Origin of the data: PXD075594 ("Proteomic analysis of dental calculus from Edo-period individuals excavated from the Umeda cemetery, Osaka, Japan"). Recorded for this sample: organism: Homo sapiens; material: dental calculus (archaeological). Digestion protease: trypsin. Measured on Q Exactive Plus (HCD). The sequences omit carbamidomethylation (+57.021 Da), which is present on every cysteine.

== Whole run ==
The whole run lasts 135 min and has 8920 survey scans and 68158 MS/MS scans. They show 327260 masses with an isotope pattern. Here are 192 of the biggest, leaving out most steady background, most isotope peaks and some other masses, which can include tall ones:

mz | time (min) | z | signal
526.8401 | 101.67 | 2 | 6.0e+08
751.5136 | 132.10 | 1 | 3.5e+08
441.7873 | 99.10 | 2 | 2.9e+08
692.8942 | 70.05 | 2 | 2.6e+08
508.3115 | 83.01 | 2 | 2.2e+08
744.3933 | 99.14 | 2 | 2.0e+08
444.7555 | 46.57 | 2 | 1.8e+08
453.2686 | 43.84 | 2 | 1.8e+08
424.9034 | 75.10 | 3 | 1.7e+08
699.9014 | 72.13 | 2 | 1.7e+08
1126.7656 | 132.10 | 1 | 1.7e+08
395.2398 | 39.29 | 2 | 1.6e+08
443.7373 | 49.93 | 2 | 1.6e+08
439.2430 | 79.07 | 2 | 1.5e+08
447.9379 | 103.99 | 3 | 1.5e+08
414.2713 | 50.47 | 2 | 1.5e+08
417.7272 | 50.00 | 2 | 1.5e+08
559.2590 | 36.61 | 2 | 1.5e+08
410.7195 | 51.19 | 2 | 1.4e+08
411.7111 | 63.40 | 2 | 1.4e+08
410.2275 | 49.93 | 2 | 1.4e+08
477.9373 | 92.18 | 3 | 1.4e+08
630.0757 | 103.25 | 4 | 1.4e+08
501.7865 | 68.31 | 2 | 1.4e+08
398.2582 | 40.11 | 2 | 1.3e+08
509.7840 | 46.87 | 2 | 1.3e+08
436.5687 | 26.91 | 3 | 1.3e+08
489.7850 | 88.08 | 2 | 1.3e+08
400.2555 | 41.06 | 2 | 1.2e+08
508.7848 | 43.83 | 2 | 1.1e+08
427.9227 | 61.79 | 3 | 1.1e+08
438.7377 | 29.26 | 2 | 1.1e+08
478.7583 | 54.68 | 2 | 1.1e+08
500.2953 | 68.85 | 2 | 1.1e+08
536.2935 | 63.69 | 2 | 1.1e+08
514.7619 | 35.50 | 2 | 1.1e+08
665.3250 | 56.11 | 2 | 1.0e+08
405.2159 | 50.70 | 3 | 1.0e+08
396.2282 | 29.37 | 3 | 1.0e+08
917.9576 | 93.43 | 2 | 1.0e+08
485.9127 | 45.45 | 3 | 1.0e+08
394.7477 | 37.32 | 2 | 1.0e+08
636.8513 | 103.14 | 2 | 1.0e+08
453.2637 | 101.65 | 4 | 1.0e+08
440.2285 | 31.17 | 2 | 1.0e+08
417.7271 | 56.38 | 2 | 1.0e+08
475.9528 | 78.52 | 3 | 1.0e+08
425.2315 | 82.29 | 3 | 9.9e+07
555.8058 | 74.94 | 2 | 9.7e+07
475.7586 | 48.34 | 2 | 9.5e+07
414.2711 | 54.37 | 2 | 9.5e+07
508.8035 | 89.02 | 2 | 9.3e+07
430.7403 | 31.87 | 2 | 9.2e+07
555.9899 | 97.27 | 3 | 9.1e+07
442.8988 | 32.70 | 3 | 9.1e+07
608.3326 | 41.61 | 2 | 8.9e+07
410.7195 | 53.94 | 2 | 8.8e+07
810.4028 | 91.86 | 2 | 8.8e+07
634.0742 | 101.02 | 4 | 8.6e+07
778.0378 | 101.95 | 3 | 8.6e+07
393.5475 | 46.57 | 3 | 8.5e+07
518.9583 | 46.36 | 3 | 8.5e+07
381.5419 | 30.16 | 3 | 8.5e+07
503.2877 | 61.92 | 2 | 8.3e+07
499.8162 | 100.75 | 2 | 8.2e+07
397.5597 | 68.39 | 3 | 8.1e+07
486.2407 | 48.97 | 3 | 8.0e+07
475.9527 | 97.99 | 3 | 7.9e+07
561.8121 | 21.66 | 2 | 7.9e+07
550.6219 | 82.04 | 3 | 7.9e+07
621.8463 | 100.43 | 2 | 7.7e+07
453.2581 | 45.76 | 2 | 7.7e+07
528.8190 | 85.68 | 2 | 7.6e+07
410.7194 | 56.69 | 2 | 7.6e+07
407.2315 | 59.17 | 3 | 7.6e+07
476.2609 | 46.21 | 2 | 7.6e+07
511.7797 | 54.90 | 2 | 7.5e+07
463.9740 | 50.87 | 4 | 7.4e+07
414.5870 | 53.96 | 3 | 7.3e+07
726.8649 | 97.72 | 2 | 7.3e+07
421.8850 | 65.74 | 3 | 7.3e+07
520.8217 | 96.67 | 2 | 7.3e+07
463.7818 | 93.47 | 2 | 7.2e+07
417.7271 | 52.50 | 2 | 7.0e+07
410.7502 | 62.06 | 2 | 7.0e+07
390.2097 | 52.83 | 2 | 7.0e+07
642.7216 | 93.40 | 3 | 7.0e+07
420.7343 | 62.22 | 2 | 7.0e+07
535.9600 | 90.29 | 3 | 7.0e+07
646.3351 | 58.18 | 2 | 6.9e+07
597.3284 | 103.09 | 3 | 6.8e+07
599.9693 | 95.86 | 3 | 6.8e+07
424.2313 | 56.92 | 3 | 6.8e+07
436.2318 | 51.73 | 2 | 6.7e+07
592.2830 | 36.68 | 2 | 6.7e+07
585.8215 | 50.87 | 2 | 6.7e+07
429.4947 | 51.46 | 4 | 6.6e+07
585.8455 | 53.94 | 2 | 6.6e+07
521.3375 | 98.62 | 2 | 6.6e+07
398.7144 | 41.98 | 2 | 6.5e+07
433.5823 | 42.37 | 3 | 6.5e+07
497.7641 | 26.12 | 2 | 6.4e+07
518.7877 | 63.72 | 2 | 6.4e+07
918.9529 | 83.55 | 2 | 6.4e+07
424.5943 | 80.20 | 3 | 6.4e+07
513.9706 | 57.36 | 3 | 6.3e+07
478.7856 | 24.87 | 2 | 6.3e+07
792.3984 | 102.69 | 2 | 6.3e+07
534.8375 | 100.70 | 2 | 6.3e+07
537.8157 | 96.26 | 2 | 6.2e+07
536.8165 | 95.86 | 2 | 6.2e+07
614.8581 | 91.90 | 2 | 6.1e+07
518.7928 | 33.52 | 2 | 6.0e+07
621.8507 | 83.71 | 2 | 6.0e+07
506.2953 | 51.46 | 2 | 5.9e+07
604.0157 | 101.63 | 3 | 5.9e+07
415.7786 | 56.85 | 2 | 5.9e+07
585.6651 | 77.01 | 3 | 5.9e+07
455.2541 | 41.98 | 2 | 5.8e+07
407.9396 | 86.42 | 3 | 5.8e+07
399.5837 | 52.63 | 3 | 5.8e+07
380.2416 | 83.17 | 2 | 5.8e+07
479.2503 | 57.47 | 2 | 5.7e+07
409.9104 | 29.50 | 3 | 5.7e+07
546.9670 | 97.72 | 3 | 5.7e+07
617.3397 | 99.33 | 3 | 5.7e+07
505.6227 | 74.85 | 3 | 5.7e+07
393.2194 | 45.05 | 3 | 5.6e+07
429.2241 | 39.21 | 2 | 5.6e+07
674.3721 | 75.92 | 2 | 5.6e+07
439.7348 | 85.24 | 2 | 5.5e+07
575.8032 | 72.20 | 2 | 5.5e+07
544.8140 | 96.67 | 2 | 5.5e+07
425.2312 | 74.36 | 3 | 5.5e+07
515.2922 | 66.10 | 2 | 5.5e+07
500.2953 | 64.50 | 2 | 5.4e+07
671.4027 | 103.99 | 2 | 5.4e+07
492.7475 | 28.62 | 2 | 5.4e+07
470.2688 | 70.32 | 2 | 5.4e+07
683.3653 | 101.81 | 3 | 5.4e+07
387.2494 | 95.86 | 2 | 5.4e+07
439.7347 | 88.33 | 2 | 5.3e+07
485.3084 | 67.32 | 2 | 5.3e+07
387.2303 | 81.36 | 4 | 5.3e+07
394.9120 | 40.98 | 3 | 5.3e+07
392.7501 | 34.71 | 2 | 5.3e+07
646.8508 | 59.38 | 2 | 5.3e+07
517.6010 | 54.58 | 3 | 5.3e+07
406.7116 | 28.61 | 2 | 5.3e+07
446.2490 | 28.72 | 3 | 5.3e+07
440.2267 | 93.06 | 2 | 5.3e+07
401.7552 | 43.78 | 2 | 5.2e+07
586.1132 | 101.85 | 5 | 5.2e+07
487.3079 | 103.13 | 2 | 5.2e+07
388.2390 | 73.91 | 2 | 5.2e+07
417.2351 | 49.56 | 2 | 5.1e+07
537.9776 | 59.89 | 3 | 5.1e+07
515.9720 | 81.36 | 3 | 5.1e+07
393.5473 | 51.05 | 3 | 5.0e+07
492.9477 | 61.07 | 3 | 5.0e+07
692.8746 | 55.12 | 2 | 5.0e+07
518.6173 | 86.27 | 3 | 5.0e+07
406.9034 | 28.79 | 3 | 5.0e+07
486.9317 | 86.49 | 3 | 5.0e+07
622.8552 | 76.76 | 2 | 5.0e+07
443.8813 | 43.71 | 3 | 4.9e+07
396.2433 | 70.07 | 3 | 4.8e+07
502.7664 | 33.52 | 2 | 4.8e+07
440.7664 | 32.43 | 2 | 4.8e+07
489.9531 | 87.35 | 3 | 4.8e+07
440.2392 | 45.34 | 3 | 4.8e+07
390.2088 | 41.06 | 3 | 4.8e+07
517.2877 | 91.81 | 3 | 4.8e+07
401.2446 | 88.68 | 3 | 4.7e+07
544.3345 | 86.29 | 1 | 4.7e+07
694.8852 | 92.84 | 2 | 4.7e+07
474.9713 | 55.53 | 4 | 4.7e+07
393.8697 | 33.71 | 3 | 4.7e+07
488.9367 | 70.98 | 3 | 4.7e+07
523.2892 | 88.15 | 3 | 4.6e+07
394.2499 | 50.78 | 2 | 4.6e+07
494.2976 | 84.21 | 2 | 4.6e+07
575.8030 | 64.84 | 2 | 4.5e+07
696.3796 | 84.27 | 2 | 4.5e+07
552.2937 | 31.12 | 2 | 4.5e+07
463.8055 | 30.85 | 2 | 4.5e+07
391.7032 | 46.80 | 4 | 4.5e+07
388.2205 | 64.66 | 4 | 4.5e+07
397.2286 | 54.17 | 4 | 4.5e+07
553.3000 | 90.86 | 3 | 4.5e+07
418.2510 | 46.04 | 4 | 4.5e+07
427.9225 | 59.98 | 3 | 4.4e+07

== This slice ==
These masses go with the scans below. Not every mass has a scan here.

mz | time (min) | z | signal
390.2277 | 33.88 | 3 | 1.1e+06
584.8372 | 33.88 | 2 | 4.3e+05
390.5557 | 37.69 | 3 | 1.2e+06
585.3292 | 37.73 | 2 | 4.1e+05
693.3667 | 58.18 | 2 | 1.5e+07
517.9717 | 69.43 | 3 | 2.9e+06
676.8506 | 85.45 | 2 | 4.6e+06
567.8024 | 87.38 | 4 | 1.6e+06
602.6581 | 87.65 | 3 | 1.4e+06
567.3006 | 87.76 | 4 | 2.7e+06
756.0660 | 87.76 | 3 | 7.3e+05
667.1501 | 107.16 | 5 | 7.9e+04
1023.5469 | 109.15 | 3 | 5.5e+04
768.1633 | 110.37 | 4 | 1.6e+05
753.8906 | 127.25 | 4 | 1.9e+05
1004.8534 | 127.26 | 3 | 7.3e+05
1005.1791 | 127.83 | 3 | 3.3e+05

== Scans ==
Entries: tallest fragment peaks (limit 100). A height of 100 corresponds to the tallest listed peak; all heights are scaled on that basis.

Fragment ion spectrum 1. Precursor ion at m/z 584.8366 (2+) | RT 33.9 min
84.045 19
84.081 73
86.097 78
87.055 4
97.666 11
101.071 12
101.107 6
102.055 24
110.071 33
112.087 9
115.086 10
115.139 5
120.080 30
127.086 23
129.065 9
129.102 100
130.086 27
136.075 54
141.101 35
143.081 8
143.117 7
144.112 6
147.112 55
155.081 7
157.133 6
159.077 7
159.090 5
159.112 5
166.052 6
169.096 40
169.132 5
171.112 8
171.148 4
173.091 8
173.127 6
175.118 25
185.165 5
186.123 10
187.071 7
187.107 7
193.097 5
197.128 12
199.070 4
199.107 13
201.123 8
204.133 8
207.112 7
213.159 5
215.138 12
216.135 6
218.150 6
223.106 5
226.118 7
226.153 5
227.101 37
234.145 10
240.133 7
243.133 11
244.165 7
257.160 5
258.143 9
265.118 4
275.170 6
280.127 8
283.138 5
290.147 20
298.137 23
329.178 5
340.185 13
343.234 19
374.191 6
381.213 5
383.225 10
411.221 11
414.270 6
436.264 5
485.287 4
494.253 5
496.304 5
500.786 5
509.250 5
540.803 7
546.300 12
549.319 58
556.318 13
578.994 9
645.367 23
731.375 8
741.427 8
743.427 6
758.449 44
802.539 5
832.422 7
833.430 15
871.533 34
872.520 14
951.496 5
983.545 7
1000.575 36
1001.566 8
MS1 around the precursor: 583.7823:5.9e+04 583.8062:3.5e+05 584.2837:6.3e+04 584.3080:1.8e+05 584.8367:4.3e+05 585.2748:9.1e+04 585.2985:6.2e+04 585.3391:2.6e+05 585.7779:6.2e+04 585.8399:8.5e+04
Peak assignments:
147.112: y1
546.300: y4
645.367: y5
758.449: y6
871.533: y7
436.264: y7^2
1000.575: y8
500.786: y8^2
549.319: y9^2
169.096: b2
298.137: b3
411.221: b4
129.102: y1-18
130.086: y1-17
258.143: y2-18
741.427: y6-17
983.545: y8-17
540.803: y9-17^2
280.127: b3-18
141.101: a2
383.225: a4
340.185: int PEI
84.045: imm E-18
84.081: imm K-17
86.097: imm L/I
87.055: imm N
101.107: imm K
102.055: imm E
112.087: imm R-17
Candidate: APEIIVRNEK (0.99)

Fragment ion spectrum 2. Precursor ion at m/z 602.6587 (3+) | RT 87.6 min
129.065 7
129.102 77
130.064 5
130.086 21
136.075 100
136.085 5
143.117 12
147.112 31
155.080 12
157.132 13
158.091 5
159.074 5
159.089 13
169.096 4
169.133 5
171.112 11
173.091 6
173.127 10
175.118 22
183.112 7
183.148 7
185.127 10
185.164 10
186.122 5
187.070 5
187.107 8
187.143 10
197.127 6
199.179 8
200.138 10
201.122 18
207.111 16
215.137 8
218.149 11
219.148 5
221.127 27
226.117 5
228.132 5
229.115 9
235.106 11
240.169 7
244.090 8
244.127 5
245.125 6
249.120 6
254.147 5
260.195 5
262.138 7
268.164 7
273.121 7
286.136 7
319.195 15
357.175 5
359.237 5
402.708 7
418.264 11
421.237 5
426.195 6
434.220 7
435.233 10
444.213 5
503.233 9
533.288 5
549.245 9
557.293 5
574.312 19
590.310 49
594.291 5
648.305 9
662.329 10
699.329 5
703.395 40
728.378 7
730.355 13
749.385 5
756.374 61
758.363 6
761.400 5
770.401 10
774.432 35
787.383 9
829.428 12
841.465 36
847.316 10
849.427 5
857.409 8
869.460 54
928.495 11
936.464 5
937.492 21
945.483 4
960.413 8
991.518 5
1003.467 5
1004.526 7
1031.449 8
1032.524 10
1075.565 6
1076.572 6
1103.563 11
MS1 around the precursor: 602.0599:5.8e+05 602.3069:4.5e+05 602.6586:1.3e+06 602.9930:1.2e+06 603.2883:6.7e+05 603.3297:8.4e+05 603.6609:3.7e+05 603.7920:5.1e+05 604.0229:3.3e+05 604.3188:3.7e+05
Peak assignments:
147.112: y1
218.149: y2
319.195: y3
418.264: y4
533.288: y5
590.310: y6
703.395: y7
774.432: y8
937.492: y9
503.233: b4
756.374: b7
869.460: b8
435.233: b8^2
1032.524: b9
1103.563: b10
129.102: y1-18
130.086: y1-17
200.138: y2-18
201.122: y2-17
728.378: a7
841.465: a8
1004.526: a9
1075.565: a10
143.117: int GI-28
155.080: int PG
157.132: int AI-28
169.133: int VP-28
171.112: int GI
173.091: int TA
185.127: int AI
197.127: int VP
207.111: int YA-28
235.106: int YA
254.147: int VPG
268.164: int PGI
286.136: int IGD
357.175: int AIGD
136.075: imm Y
1076.572: a10 M+1
Candidate: MRTNVPGIYAIGDVTAK (0.99)

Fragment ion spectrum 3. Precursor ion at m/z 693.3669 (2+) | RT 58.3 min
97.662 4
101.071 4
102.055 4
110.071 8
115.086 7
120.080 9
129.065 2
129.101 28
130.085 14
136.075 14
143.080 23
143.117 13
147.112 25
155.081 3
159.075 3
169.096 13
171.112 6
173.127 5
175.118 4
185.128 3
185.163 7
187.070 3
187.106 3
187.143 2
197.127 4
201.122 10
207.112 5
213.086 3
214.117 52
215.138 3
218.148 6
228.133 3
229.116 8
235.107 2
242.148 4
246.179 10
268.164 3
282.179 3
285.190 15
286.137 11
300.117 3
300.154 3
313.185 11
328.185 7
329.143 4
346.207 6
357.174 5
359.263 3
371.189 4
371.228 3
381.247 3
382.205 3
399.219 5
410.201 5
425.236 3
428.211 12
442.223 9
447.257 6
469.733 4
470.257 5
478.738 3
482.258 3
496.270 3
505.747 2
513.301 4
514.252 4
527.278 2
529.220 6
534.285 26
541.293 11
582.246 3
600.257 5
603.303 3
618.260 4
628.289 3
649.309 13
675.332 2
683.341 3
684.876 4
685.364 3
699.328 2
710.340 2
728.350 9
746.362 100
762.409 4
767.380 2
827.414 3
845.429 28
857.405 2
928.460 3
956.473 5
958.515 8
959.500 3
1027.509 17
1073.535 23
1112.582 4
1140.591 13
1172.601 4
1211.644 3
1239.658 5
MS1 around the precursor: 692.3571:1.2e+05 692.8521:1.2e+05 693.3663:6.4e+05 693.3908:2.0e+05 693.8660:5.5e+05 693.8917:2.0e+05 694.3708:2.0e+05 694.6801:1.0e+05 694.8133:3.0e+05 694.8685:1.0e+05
Peak assignments: no ion series assigned
Candidate: unidentified

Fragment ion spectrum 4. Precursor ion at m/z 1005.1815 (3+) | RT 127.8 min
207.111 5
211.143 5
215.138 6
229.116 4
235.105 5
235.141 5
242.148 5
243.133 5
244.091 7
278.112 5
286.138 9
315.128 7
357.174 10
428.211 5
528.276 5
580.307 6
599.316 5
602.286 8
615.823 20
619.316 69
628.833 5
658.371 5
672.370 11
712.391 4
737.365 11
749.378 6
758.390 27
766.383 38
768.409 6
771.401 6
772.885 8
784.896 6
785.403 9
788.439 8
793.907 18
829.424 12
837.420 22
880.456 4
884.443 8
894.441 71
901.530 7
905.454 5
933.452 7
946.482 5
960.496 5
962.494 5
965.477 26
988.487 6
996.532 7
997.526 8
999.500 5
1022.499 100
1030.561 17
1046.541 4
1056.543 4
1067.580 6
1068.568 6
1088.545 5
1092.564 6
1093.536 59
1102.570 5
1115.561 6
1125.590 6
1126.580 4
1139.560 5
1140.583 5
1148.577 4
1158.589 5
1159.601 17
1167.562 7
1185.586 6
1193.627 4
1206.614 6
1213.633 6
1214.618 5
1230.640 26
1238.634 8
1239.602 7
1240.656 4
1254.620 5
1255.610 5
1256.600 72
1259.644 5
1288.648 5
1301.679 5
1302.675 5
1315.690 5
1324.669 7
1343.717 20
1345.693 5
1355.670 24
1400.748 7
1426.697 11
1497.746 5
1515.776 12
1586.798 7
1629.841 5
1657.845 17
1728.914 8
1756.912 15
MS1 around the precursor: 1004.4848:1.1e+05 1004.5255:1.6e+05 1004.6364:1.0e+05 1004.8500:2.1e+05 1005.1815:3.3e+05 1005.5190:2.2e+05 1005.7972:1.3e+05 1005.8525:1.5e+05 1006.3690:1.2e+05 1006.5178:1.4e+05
Peak assignments:
619.316: y5
766.383: y6
837.420: y7
894.441: y8
965.477: y9
1022.499: y10
1093.536: y11
1256.600: y12
1355.670: y13
1426.697: y14
1497.746: y15
749.378: y15^2
278.112: b2
788.439: b6
901.530: b7
1030.561: b8
1159.601: b9
580.307: b9^2
1230.640: b10
615.823: b10^2
1343.717: b11
672.370: b11^2
1400.748: b12
1515.776: b13
758.390: b13^2
1586.798: b14
793.907: b14^2
1657.845: b15
829.424: b15^2
1756.912: b16
960.496: b17^2
1088.545: b21^2
602.286: y5-17
1238.634: y24-18^2
771.401: b6-17
784.896: b14-18^2
785.403: b14-17^2
1115.561: b22-17^2
1629.841: a15
1728.914: a16
207.111: int YA-28
215.138: int IE-28
235.105: int YA
242.148: int QL
243.133: int IE
244.091: int GDA
286.138: int LGD
315.128: int GDAA
357.174: int ALGD
528.276: int RIEE
Candidate: YNQLLRIEEALGDAAVYAGAGAFPRFQ[+0.9840]A isolated at M+1 (0.90)

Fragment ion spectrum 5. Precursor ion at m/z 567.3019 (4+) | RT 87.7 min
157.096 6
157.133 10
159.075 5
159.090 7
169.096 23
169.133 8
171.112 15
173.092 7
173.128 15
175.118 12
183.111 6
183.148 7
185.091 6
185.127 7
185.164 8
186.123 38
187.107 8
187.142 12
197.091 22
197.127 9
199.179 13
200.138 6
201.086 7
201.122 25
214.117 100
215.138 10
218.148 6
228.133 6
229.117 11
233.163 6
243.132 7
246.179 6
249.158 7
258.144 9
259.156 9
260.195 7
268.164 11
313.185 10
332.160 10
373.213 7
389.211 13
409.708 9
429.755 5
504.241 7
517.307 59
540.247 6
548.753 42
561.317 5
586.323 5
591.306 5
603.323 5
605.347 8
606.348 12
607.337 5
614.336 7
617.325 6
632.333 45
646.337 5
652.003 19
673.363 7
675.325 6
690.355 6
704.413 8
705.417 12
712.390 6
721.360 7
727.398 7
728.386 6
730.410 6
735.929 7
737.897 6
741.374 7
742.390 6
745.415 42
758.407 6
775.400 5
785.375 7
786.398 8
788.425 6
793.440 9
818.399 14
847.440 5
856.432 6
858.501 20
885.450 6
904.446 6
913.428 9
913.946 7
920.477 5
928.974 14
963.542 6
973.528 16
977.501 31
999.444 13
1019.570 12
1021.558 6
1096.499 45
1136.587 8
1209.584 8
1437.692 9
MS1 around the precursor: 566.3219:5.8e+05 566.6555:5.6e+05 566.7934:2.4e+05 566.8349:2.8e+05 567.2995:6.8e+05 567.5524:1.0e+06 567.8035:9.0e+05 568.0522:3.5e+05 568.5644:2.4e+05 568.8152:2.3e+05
Peak assignments:
517.307: y4
259.156: y4^2
632.333: y5
745.415: y6
373.213: y6^2
858.501: y7
429.755: y7^2
973.528: y8
1136.587: y9
885.450: y14^2
928.974: y15^2
977.501: y16^2
652.003: y16^3
214.117: b2
313.185: b3
728.386: y6-17
197.091: b2-17
186.123: a2
603.323: int PSYRV
690.355: int PSYRVS
Candidate: VNVPSYRVSQYDIIDVRDK (0.99)

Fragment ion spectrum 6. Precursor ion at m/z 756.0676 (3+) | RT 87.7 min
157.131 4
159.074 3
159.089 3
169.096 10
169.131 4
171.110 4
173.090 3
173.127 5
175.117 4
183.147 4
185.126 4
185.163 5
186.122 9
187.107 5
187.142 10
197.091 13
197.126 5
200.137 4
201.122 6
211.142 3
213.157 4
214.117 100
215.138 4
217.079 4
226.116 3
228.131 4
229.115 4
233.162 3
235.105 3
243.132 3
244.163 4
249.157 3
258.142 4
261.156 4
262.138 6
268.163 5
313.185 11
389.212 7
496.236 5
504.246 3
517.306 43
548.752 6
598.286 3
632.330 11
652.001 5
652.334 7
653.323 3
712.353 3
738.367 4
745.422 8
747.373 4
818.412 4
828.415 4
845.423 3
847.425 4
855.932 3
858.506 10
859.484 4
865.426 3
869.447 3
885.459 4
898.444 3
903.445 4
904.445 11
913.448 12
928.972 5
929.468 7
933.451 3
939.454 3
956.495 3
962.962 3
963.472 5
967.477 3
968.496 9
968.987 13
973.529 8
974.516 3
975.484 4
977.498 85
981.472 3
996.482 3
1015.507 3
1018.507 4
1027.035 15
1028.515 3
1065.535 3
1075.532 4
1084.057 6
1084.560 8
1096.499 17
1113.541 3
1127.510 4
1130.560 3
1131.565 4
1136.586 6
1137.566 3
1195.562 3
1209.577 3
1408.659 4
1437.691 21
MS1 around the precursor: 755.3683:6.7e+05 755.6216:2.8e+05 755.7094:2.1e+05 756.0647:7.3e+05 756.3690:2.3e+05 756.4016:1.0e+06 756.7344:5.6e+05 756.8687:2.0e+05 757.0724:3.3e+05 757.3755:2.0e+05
The same neutral mass as scan 5, in a different charge state and at about the same time. The peaks in common include scan 5's y6, y7, y8, y9, y14^2, y15^2, y16^2 and y16^3.
Peak assignments:
262.138: y2
517.306: y4
632.330: y5
745.422: y6
858.506: y7
973.529: y8
1136.586: y9
885.459: y14^2
928.972: y15^2
977.498: y16^2
652.001: y16^3
1027.035: y17^2
1084.057: y18^2
214.117: b2
313.185: b3
1408.659: b12
956.495: y8-17
968.496: y16-18^2
968.987: y16-17^2
1018.507: y17-17^2
1075.532: y18-17^2
197.091: b2-17
186.122: a2
169.096: int VS-18
169.131: int VP-28
187.107: int VS
197.126: int VP
201.122: int DI-28
229.115: int DI
652.334: y16^3 M+1
929.468: y15^2 M+1
1084.560: y18^2 M+1
Candidate: VNVPSYRVSQYDIIDVRDK (0.99)

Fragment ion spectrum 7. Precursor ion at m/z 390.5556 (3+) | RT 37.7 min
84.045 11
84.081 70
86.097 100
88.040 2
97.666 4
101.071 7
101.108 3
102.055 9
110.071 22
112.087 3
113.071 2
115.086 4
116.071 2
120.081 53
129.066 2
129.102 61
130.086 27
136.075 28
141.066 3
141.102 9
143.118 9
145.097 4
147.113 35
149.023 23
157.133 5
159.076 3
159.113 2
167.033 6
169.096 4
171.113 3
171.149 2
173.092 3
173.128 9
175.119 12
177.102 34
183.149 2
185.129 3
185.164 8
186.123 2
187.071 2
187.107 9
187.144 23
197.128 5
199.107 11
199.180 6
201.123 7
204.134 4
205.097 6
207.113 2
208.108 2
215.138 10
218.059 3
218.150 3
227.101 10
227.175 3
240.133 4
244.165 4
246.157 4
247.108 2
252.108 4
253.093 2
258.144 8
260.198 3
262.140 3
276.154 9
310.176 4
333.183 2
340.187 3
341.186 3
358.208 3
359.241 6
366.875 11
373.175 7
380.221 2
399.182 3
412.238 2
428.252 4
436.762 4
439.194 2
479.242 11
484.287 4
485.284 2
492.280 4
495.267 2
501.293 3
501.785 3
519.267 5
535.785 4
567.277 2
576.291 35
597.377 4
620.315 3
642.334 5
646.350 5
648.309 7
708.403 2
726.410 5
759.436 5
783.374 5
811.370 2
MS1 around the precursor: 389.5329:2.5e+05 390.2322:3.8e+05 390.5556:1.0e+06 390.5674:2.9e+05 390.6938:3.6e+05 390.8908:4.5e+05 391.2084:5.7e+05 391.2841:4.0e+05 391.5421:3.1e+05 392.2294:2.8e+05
Compared with scan 1, the neutral mass is about 0.99 Da heavier. Recurring here: that scan's b2 and y1. Shifted by that mass, divided by the ion's charge: scan 1's y5 to 646.350, y6 to 759.436, y7^2 to 436.762.
Peak assignments:
147.113: y1
276.154: y2
646.350: y5
759.436: y6
380.221: y6^2
436.762: y7^2
366.875: y9^3
169.096: b2
129.102: y1-18
130.086: y1-17
258.144: y2-18
373.175: y3-18
428.252: y7-17^2
492.280: y8-18^2
141.102: a2
340.187: int PEI
484.287: int IVRN[+0.9840]
84.045: imm E-18
84.081: imm K-17
86.097: imm L/I
101.108: imm K
102.055: imm E
112.087: imm R-17
Candidate: APEIIVRN[+0.9840]EK (0.98)

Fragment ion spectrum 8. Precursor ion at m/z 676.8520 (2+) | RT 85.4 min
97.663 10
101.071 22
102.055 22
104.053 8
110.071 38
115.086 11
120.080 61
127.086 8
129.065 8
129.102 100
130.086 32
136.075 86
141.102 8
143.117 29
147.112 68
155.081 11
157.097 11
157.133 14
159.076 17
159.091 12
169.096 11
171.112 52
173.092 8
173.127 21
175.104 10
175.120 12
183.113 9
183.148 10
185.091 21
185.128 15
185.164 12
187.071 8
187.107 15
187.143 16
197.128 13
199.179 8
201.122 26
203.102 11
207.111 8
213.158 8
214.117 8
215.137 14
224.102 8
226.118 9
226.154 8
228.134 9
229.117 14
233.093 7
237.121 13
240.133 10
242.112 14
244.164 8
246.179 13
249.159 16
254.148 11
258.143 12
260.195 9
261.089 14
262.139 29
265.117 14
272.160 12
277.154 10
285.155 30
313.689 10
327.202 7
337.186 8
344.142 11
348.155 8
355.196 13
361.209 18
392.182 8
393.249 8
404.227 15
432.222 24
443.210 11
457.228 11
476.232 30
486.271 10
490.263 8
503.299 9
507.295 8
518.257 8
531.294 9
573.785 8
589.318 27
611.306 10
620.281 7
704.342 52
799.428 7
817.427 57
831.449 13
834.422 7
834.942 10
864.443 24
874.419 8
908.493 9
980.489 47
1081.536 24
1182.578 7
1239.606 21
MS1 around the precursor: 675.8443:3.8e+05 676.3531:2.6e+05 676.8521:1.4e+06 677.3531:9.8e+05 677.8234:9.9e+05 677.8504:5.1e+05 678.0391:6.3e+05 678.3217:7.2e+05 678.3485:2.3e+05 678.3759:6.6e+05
Peak assignments:
147.112: y1
262.139: y2
361.209: y3
476.232: y4
589.318: y5
704.342: y6
817.427: y7
980.489: y8
1081.536: y9
1182.578: y10
1239.606: y11
171.112: b2
272.160: b3
129.102: y1-18
130.086: y1-17
611.306: y11-18^2
254.148: b3-18
355.196: b4-18
518.257: b5-18
143.117: a2
244.164: a3
344.142: int DID
392.182: int YID
443.210: int DIDV
457.228: int IDID
136.075: imm Y
Candidate: IGTTYIDIDVDK (0.99)

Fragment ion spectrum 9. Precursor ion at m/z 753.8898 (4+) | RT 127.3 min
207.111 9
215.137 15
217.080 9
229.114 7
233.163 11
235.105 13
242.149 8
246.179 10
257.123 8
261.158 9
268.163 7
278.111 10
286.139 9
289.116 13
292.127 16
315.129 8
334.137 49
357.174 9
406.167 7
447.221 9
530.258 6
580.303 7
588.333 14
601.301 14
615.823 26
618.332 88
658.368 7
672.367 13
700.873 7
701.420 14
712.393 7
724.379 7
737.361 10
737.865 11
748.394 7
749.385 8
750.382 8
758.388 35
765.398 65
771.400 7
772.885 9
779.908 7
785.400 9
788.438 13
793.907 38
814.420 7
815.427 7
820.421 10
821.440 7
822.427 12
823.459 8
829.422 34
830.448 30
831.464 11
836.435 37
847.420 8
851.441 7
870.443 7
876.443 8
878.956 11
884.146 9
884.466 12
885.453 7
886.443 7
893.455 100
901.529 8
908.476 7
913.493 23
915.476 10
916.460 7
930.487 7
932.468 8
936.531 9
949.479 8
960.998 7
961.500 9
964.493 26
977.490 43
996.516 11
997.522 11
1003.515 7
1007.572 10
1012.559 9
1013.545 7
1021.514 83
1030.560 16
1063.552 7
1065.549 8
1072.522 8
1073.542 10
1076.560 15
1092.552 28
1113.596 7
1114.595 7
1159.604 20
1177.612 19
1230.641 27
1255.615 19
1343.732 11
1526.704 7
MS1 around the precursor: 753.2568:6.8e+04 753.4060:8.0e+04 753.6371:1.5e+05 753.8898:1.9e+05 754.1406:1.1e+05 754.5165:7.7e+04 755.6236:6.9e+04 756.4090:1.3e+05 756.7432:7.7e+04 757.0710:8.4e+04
Peak assignments:
618.332: y5
765.398: y6
836.435: y7
893.455: y8
964.493: y9
1021.514: y10
1092.552: y11
1255.615: y12
278.111: b2
406.167: b3
788.438: b6
901.529: b7
1030.560: b8
1159.604: b9
580.303: b9^2
1230.641: b10
615.823: b10^2
1343.732: b11
672.367: b11^2
700.873: b12^2
758.388: b13^2
793.907: b14^2
829.422: b15^2
878.956: b16^2
601.301: y5-17
771.400: b6-17
1012.559: b8-18
1013.545: b8-17
785.400: b14-17^2
820.421: b15-18^2
870.443: b16-17^2
749.385: parent-17^4
207.111: int YA-28
235.105: int YA
242.149: int QL
257.123: int AGAG
286.139: int LGD
292.127: int YAG
315.129: int GDAA
357.174: int ALGD
Candidate: YNQLLRIEEALGDAAVYAGAGAFPRFQA isolated at M+1 (0.99)

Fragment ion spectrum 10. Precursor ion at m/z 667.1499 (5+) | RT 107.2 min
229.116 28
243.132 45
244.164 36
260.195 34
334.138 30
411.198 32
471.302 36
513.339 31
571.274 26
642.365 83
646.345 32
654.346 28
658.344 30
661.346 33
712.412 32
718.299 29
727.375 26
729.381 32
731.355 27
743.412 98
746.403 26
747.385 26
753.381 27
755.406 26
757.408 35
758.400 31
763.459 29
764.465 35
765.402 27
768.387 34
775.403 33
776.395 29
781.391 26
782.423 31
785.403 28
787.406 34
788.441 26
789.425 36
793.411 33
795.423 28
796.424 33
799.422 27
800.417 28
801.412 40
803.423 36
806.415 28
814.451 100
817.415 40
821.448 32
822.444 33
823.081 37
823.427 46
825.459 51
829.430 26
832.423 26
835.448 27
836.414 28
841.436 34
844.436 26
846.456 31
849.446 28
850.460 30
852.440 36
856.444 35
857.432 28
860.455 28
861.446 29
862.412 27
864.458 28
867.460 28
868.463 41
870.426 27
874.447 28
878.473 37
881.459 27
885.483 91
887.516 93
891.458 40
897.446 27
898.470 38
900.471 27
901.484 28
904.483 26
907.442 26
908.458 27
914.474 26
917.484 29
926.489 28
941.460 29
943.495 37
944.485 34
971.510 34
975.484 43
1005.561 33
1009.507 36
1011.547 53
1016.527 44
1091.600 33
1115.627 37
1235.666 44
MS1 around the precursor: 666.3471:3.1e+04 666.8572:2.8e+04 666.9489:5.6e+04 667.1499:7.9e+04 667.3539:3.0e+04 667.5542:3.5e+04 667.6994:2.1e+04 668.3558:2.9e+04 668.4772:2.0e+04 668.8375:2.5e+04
Peak assignments:
471.302: y4
642.365: y6
743.412: y7
814.451: y8
885.483: y9
1016.527: y10
731.355: y14^2
243.132: b2
785.403: b6
898.470: b7
821.448: b13^2
868.463: y9-17
411.198: b3-18
881.459: b7-17
1009.507: b8-18
1235.666: b10-18
926.489: b15-17^2
Candidate: ELWAERIELLKPYQVNAEMMAATGNPRAK isolated at M+2 (0.90)

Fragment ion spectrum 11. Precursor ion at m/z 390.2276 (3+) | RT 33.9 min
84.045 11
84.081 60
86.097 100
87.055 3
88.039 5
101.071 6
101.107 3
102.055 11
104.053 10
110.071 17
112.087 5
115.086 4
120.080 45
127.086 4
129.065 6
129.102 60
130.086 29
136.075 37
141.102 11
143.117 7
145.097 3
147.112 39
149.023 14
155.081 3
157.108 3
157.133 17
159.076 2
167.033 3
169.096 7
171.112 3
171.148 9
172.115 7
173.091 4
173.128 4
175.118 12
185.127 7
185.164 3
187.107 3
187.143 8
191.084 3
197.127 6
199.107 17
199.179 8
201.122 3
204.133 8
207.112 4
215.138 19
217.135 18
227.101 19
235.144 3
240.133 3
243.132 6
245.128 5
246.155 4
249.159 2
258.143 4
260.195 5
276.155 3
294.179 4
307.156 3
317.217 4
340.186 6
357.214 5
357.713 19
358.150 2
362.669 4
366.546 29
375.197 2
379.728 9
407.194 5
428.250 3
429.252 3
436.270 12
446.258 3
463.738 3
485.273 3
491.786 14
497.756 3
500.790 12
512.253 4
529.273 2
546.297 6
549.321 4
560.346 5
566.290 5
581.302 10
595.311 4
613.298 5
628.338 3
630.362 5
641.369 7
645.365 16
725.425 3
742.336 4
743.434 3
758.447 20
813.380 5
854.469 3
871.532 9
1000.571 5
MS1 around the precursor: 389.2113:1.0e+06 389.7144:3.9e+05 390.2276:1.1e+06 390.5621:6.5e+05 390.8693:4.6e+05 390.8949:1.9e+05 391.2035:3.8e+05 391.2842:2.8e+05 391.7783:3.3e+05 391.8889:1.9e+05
Same neutral mass as scan 1, at another charge and at about the same time. Shared peaks include scan 1's y4, y5, y6, y7, y7^2, y8, y8^2 and y9^2.
Peak assignments:
147.112: y1
276.155: y2
546.297: y4
645.365: y5
758.447: y6
379.728: y6^2
871.532: y7
436.270: y7^2
1000.571: y8
500.790: y8^2
549.321: y9^2
366.546: y9^3
169.096: b2
129.102: y1-18
130.086: y1-17
258.143: y2-18
529.273: y4-17
628.338: y5-17
491.786: y8-18^2
141.102: a2
340.186: int PEI
84.045: imm E-18
84.081: imm K-17
86.097: imm L/I
87.055: imm N
101.107: imm K
102.055: imm E
112.087: imm R-17
Candidate: APEIIVRNEK (0.99)

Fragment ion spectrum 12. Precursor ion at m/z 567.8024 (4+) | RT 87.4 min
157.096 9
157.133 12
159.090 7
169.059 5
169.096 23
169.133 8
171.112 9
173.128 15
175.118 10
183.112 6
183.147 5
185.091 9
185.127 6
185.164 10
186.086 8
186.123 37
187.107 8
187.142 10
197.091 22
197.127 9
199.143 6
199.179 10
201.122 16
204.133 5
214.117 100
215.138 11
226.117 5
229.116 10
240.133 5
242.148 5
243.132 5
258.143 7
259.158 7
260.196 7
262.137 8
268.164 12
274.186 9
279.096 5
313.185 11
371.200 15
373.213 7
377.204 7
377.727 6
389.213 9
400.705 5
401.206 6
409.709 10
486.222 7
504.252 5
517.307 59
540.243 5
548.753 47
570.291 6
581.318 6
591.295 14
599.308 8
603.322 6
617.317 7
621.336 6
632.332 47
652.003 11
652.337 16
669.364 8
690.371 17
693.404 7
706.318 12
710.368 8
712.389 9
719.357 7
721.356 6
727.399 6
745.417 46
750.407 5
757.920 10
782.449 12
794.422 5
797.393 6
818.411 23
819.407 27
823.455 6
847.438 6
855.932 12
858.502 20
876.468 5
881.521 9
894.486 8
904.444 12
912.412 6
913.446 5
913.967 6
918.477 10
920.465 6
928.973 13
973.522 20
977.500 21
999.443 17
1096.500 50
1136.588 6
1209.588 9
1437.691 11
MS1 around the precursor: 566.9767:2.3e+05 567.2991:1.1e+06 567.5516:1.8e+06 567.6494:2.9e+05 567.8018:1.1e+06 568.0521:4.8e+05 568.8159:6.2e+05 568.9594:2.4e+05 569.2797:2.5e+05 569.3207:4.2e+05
Peak assignments:
262.137: y2
517.307: y4
259.158: y4^2
632.332: y5
745.417: y6
373.213: y6^2
858.502: y7
973.522: y8
1136.588: y9
928.973: y15^2
977.500: y16^2
652.003: y16^3
214.117: b2
313.185: b3
727.399: y6-18
920.465: y15-17^2
197.091: b2-17
186.123: a2
371.200: int DVR
504.252: int PSYR
603.322: int PSYRV
652.337: y16^3 M+1
Candidate: VNVPSYRVSQYDIIDVRDK isolated at M+2 (0.99)

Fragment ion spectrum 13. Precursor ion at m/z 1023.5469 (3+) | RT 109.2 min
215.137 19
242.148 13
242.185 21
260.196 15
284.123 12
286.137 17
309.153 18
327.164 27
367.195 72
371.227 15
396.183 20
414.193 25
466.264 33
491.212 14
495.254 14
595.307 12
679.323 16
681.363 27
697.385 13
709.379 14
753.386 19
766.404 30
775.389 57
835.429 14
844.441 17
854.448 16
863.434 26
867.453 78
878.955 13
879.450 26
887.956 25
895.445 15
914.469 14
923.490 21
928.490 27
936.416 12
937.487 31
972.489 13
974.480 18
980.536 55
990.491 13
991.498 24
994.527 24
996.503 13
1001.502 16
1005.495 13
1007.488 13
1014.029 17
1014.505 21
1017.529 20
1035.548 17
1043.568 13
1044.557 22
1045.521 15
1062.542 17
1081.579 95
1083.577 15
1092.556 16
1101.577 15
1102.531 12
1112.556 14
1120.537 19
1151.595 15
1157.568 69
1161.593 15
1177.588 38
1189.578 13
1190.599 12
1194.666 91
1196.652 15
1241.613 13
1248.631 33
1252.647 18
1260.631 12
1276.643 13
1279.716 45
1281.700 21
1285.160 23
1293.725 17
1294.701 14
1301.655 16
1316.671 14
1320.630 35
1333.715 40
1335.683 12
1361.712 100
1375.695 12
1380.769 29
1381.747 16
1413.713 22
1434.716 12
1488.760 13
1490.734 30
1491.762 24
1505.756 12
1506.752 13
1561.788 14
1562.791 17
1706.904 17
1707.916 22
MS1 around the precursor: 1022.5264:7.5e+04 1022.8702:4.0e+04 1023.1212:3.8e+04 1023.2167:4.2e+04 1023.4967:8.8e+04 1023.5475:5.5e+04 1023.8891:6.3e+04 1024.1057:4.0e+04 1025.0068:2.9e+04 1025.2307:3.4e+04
Peak assignments:
367.195: y3
466.264: y4
766.404: y7
867.453: y8
980.536: y9
1081.579: y10
1194.666: y11
1293.725: y12
1380.769: y13
1706.904: y16
242.185: b2
371.227: b3
1177.588: b9
1248.631: b10
1361.712: b11
681.363: b11^2
844.441: b14^2
887.956: b15^2
937.487: b16^2
1044.557: b18^2
994.527: y19-18^2
835.429: b14-18^2
878.955: b15-18^2
879.450: b15-17^2
928.490: b16-18^2
1035.548: b18-18^2
1333.715: a11
1017.529: parent-17^3
215.137: int LT
309.153: int PTQ-18
327.164: int PTQ
414.193: int PTQS
1707.916: y16 M+1
Candidate: IKEQPFYRDAIPTQSVLTITSNVVYGK isolated at M+1 (0.90)

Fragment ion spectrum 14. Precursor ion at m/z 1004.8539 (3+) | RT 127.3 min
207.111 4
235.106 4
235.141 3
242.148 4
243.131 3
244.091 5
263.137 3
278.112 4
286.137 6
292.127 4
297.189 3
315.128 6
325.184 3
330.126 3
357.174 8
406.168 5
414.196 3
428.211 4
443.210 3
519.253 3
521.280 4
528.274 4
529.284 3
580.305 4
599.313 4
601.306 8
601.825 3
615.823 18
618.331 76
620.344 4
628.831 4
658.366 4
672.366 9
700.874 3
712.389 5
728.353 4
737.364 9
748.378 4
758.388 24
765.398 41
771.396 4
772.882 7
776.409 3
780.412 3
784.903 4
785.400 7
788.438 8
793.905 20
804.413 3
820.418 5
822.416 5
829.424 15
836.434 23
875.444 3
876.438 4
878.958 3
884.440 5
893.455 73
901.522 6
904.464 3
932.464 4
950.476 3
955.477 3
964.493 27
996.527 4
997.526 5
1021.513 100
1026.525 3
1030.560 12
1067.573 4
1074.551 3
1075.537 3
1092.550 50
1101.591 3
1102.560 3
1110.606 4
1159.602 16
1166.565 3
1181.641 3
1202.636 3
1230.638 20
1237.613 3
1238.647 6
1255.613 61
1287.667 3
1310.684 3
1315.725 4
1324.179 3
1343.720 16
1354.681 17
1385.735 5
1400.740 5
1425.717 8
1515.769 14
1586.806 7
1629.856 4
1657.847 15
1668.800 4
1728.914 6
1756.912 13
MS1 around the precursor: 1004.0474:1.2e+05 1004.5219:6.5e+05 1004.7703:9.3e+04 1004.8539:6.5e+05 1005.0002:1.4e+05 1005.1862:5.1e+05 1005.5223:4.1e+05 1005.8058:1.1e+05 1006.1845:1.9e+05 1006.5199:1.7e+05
Peak assignments:
521.280: y4
618.331: y5
765.398: y6
836.434: y7
893.455: y8
964.493: y9
1021.513: y10
1092.550: y11
1255.613: y12
1354.681: y13
1425.717: y14
1668.800: y17
278.112: b2
406.168: b3
519.253: b4
788.438: b6
901.522: b7
1030.560: b8
1159.602: b9
580.305: b9^2
1230.638: b10
615.823: b10^2
1343.720: b11
672.366: b11^2
1400.740: b12
700.874: b12^2
1515.769: b13
758.388: b13^2
1586.806: b14
793.905: b14^2
1657.847: b15
829.424: b15^2
1756.912: b16
878.958: b16^2
1324.179: b25^2
601.306: y5-17
748.378: y6-17
876.438: y8-17
784.903: b14-18^2
785.400: b14-17^2
820.418: b15-18^2
1237.613: b24-17^2
1202.636: a10
1315.725: a11
1629.856: a15
1728.914: a16
207.111: int YA-28
235.106: int YA
235.141: int VY-28
242.148: int QL
243.131: int IE
244.091: int GDA
263.137: int VY
286.137: int LGD
292.127: int YAG
315.128: int GDAA
330.126: int EEA
357.174: int ALGD
443.210: int IEEA
528.274: int RIEE
529.284: int PRFQ
Candidate: YNQLLRIEEALGDAAVYAGAGAFPRFQA isolated at M+1 (0.99)

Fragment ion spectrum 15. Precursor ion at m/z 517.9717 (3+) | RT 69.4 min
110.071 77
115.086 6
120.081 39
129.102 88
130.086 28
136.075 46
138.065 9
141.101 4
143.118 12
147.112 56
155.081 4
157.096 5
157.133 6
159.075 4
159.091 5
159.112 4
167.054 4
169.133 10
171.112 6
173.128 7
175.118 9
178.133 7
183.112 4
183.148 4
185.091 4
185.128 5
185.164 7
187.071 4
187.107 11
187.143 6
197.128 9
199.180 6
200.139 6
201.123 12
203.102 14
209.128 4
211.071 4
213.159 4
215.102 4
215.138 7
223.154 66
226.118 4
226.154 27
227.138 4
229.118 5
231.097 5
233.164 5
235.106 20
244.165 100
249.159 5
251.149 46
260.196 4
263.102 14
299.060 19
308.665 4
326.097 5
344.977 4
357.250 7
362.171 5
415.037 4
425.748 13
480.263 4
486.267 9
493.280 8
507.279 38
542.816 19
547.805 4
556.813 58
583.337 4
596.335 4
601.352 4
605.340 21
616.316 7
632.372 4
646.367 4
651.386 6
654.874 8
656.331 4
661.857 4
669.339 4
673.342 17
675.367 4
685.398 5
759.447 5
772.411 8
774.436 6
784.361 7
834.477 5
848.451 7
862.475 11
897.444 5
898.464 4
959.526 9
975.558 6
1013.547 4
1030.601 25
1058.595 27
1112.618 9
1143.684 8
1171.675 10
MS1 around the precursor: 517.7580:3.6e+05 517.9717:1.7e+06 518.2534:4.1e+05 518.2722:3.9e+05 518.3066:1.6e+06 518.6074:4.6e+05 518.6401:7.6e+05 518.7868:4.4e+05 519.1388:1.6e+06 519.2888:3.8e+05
Peak assignments:
147.112: y1
244.165: y2
651.386: y11^2
251.149: b2
425.748: b7^2
1013.547: b8
507.279: b8^2
1112.618: b9
556.813: b9^2
605.340: b10^2
654.874: b11^2
129.102: y1-18
130.086: y1-17
226.154: y2-18
227.138: y2-17
547.805: b9-18^2
596.335: b10-18^2
223.154: a2
169.133: int VP-28
187.143: int IT-28
197.128: int VP
215.138: int IT
110.071: imm H
136.075: imm Y
Candidate: HITQLTRYVPVPK (0.99)

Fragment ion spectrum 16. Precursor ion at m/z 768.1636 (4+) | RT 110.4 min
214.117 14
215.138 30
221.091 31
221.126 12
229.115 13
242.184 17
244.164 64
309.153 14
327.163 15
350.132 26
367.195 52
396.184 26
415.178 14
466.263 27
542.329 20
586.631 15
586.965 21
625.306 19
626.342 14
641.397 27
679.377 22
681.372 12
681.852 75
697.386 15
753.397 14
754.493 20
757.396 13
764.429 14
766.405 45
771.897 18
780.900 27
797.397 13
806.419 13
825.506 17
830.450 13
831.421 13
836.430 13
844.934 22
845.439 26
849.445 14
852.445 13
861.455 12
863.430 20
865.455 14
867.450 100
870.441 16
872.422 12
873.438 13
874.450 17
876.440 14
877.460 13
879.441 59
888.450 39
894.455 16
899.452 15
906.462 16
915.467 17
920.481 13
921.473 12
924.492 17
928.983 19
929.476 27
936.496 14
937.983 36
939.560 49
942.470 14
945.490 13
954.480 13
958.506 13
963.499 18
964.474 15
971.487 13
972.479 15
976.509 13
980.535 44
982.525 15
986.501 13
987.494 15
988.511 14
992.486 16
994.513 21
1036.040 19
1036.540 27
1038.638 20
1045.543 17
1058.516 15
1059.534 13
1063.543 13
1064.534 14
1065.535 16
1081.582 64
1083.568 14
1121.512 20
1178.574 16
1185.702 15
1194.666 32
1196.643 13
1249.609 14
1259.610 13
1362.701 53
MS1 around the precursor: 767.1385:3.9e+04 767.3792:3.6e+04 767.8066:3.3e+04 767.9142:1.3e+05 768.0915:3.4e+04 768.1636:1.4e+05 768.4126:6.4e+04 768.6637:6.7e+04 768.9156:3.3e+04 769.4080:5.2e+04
Peak assignments:
367.195: y3
466.263: y4
679.377: y6
766.405: y7
867.450: y8
980.535: y9
1081.582: y10
1194.666: y11
242.184: b2
1063.543: b8
1178.574: b9
1249.609: b10
625.306: b10^2
1362.701: b11
681.852: b11^2
780.900: b13^2
844.934: b14^2
888.450: b15^2
937.983: b16^2
994.513: b17^2
849.445: y8-18
963.499: y9-17
1045.543: b8-18
771.897: b13-18^2
879.441: b15-18^2
928.983: b16-18^2
929.476: b16-17^2
1036.040: b18-18^2
1036.540: b18-17^2
214.117: int NV
215.138: int LT
221.091: int YG
309.153: int PTQ-18
327.163: int PTQ
845.439: b14^2 M+1
Candidate: IKEQ[+0.9840]PFYRDAIPTQSVLTITSNVVYGK isolated at M+1 (0.90)

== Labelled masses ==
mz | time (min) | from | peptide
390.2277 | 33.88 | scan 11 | APEIIVRNEK
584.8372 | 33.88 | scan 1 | APEIIVRNEK
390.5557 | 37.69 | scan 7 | APEIIVRN[+0.9840]EK
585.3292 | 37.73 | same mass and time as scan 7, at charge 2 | APEIIVRN[+0.9840]EK
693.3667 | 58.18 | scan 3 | unlabelled
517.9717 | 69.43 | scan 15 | HITQLTRYVPVPK
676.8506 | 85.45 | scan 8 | IGTTYIDIDVDK
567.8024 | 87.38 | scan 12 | VNVPSYRVSQYDIIDVRDK isolated at M+2
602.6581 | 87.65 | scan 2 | MRTNVPGIYAIGDVTAK
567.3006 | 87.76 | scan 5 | VNVPSYRVSQYDIIDVRDK
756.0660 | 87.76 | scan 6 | VNVPSYRVSQYDIIDVRDK
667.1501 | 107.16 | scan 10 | ELWAERIELLKPYQVNAEMMAATGNPRAK isolated at M+2
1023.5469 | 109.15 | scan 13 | IKEQPFYRDAIPTQSVLTITSNVVYGK isolated at M+1
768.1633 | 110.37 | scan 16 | IKEQ[+0.9840]PFYRDAIPTQSVLTITSNVVYGK isolated at M+1
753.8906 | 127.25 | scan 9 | YNQLLRIEEALGDAAVYAGAGAFPRFQA isolated at M+1
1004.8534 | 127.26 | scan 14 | YNQLLRIEEALGDAAVYAGAGAFPRFQA isolated at M+1
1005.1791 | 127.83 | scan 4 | YNQLLRIEEALGDAAVYAGAGAFPRFQ[+0.9840]A isolated at M+1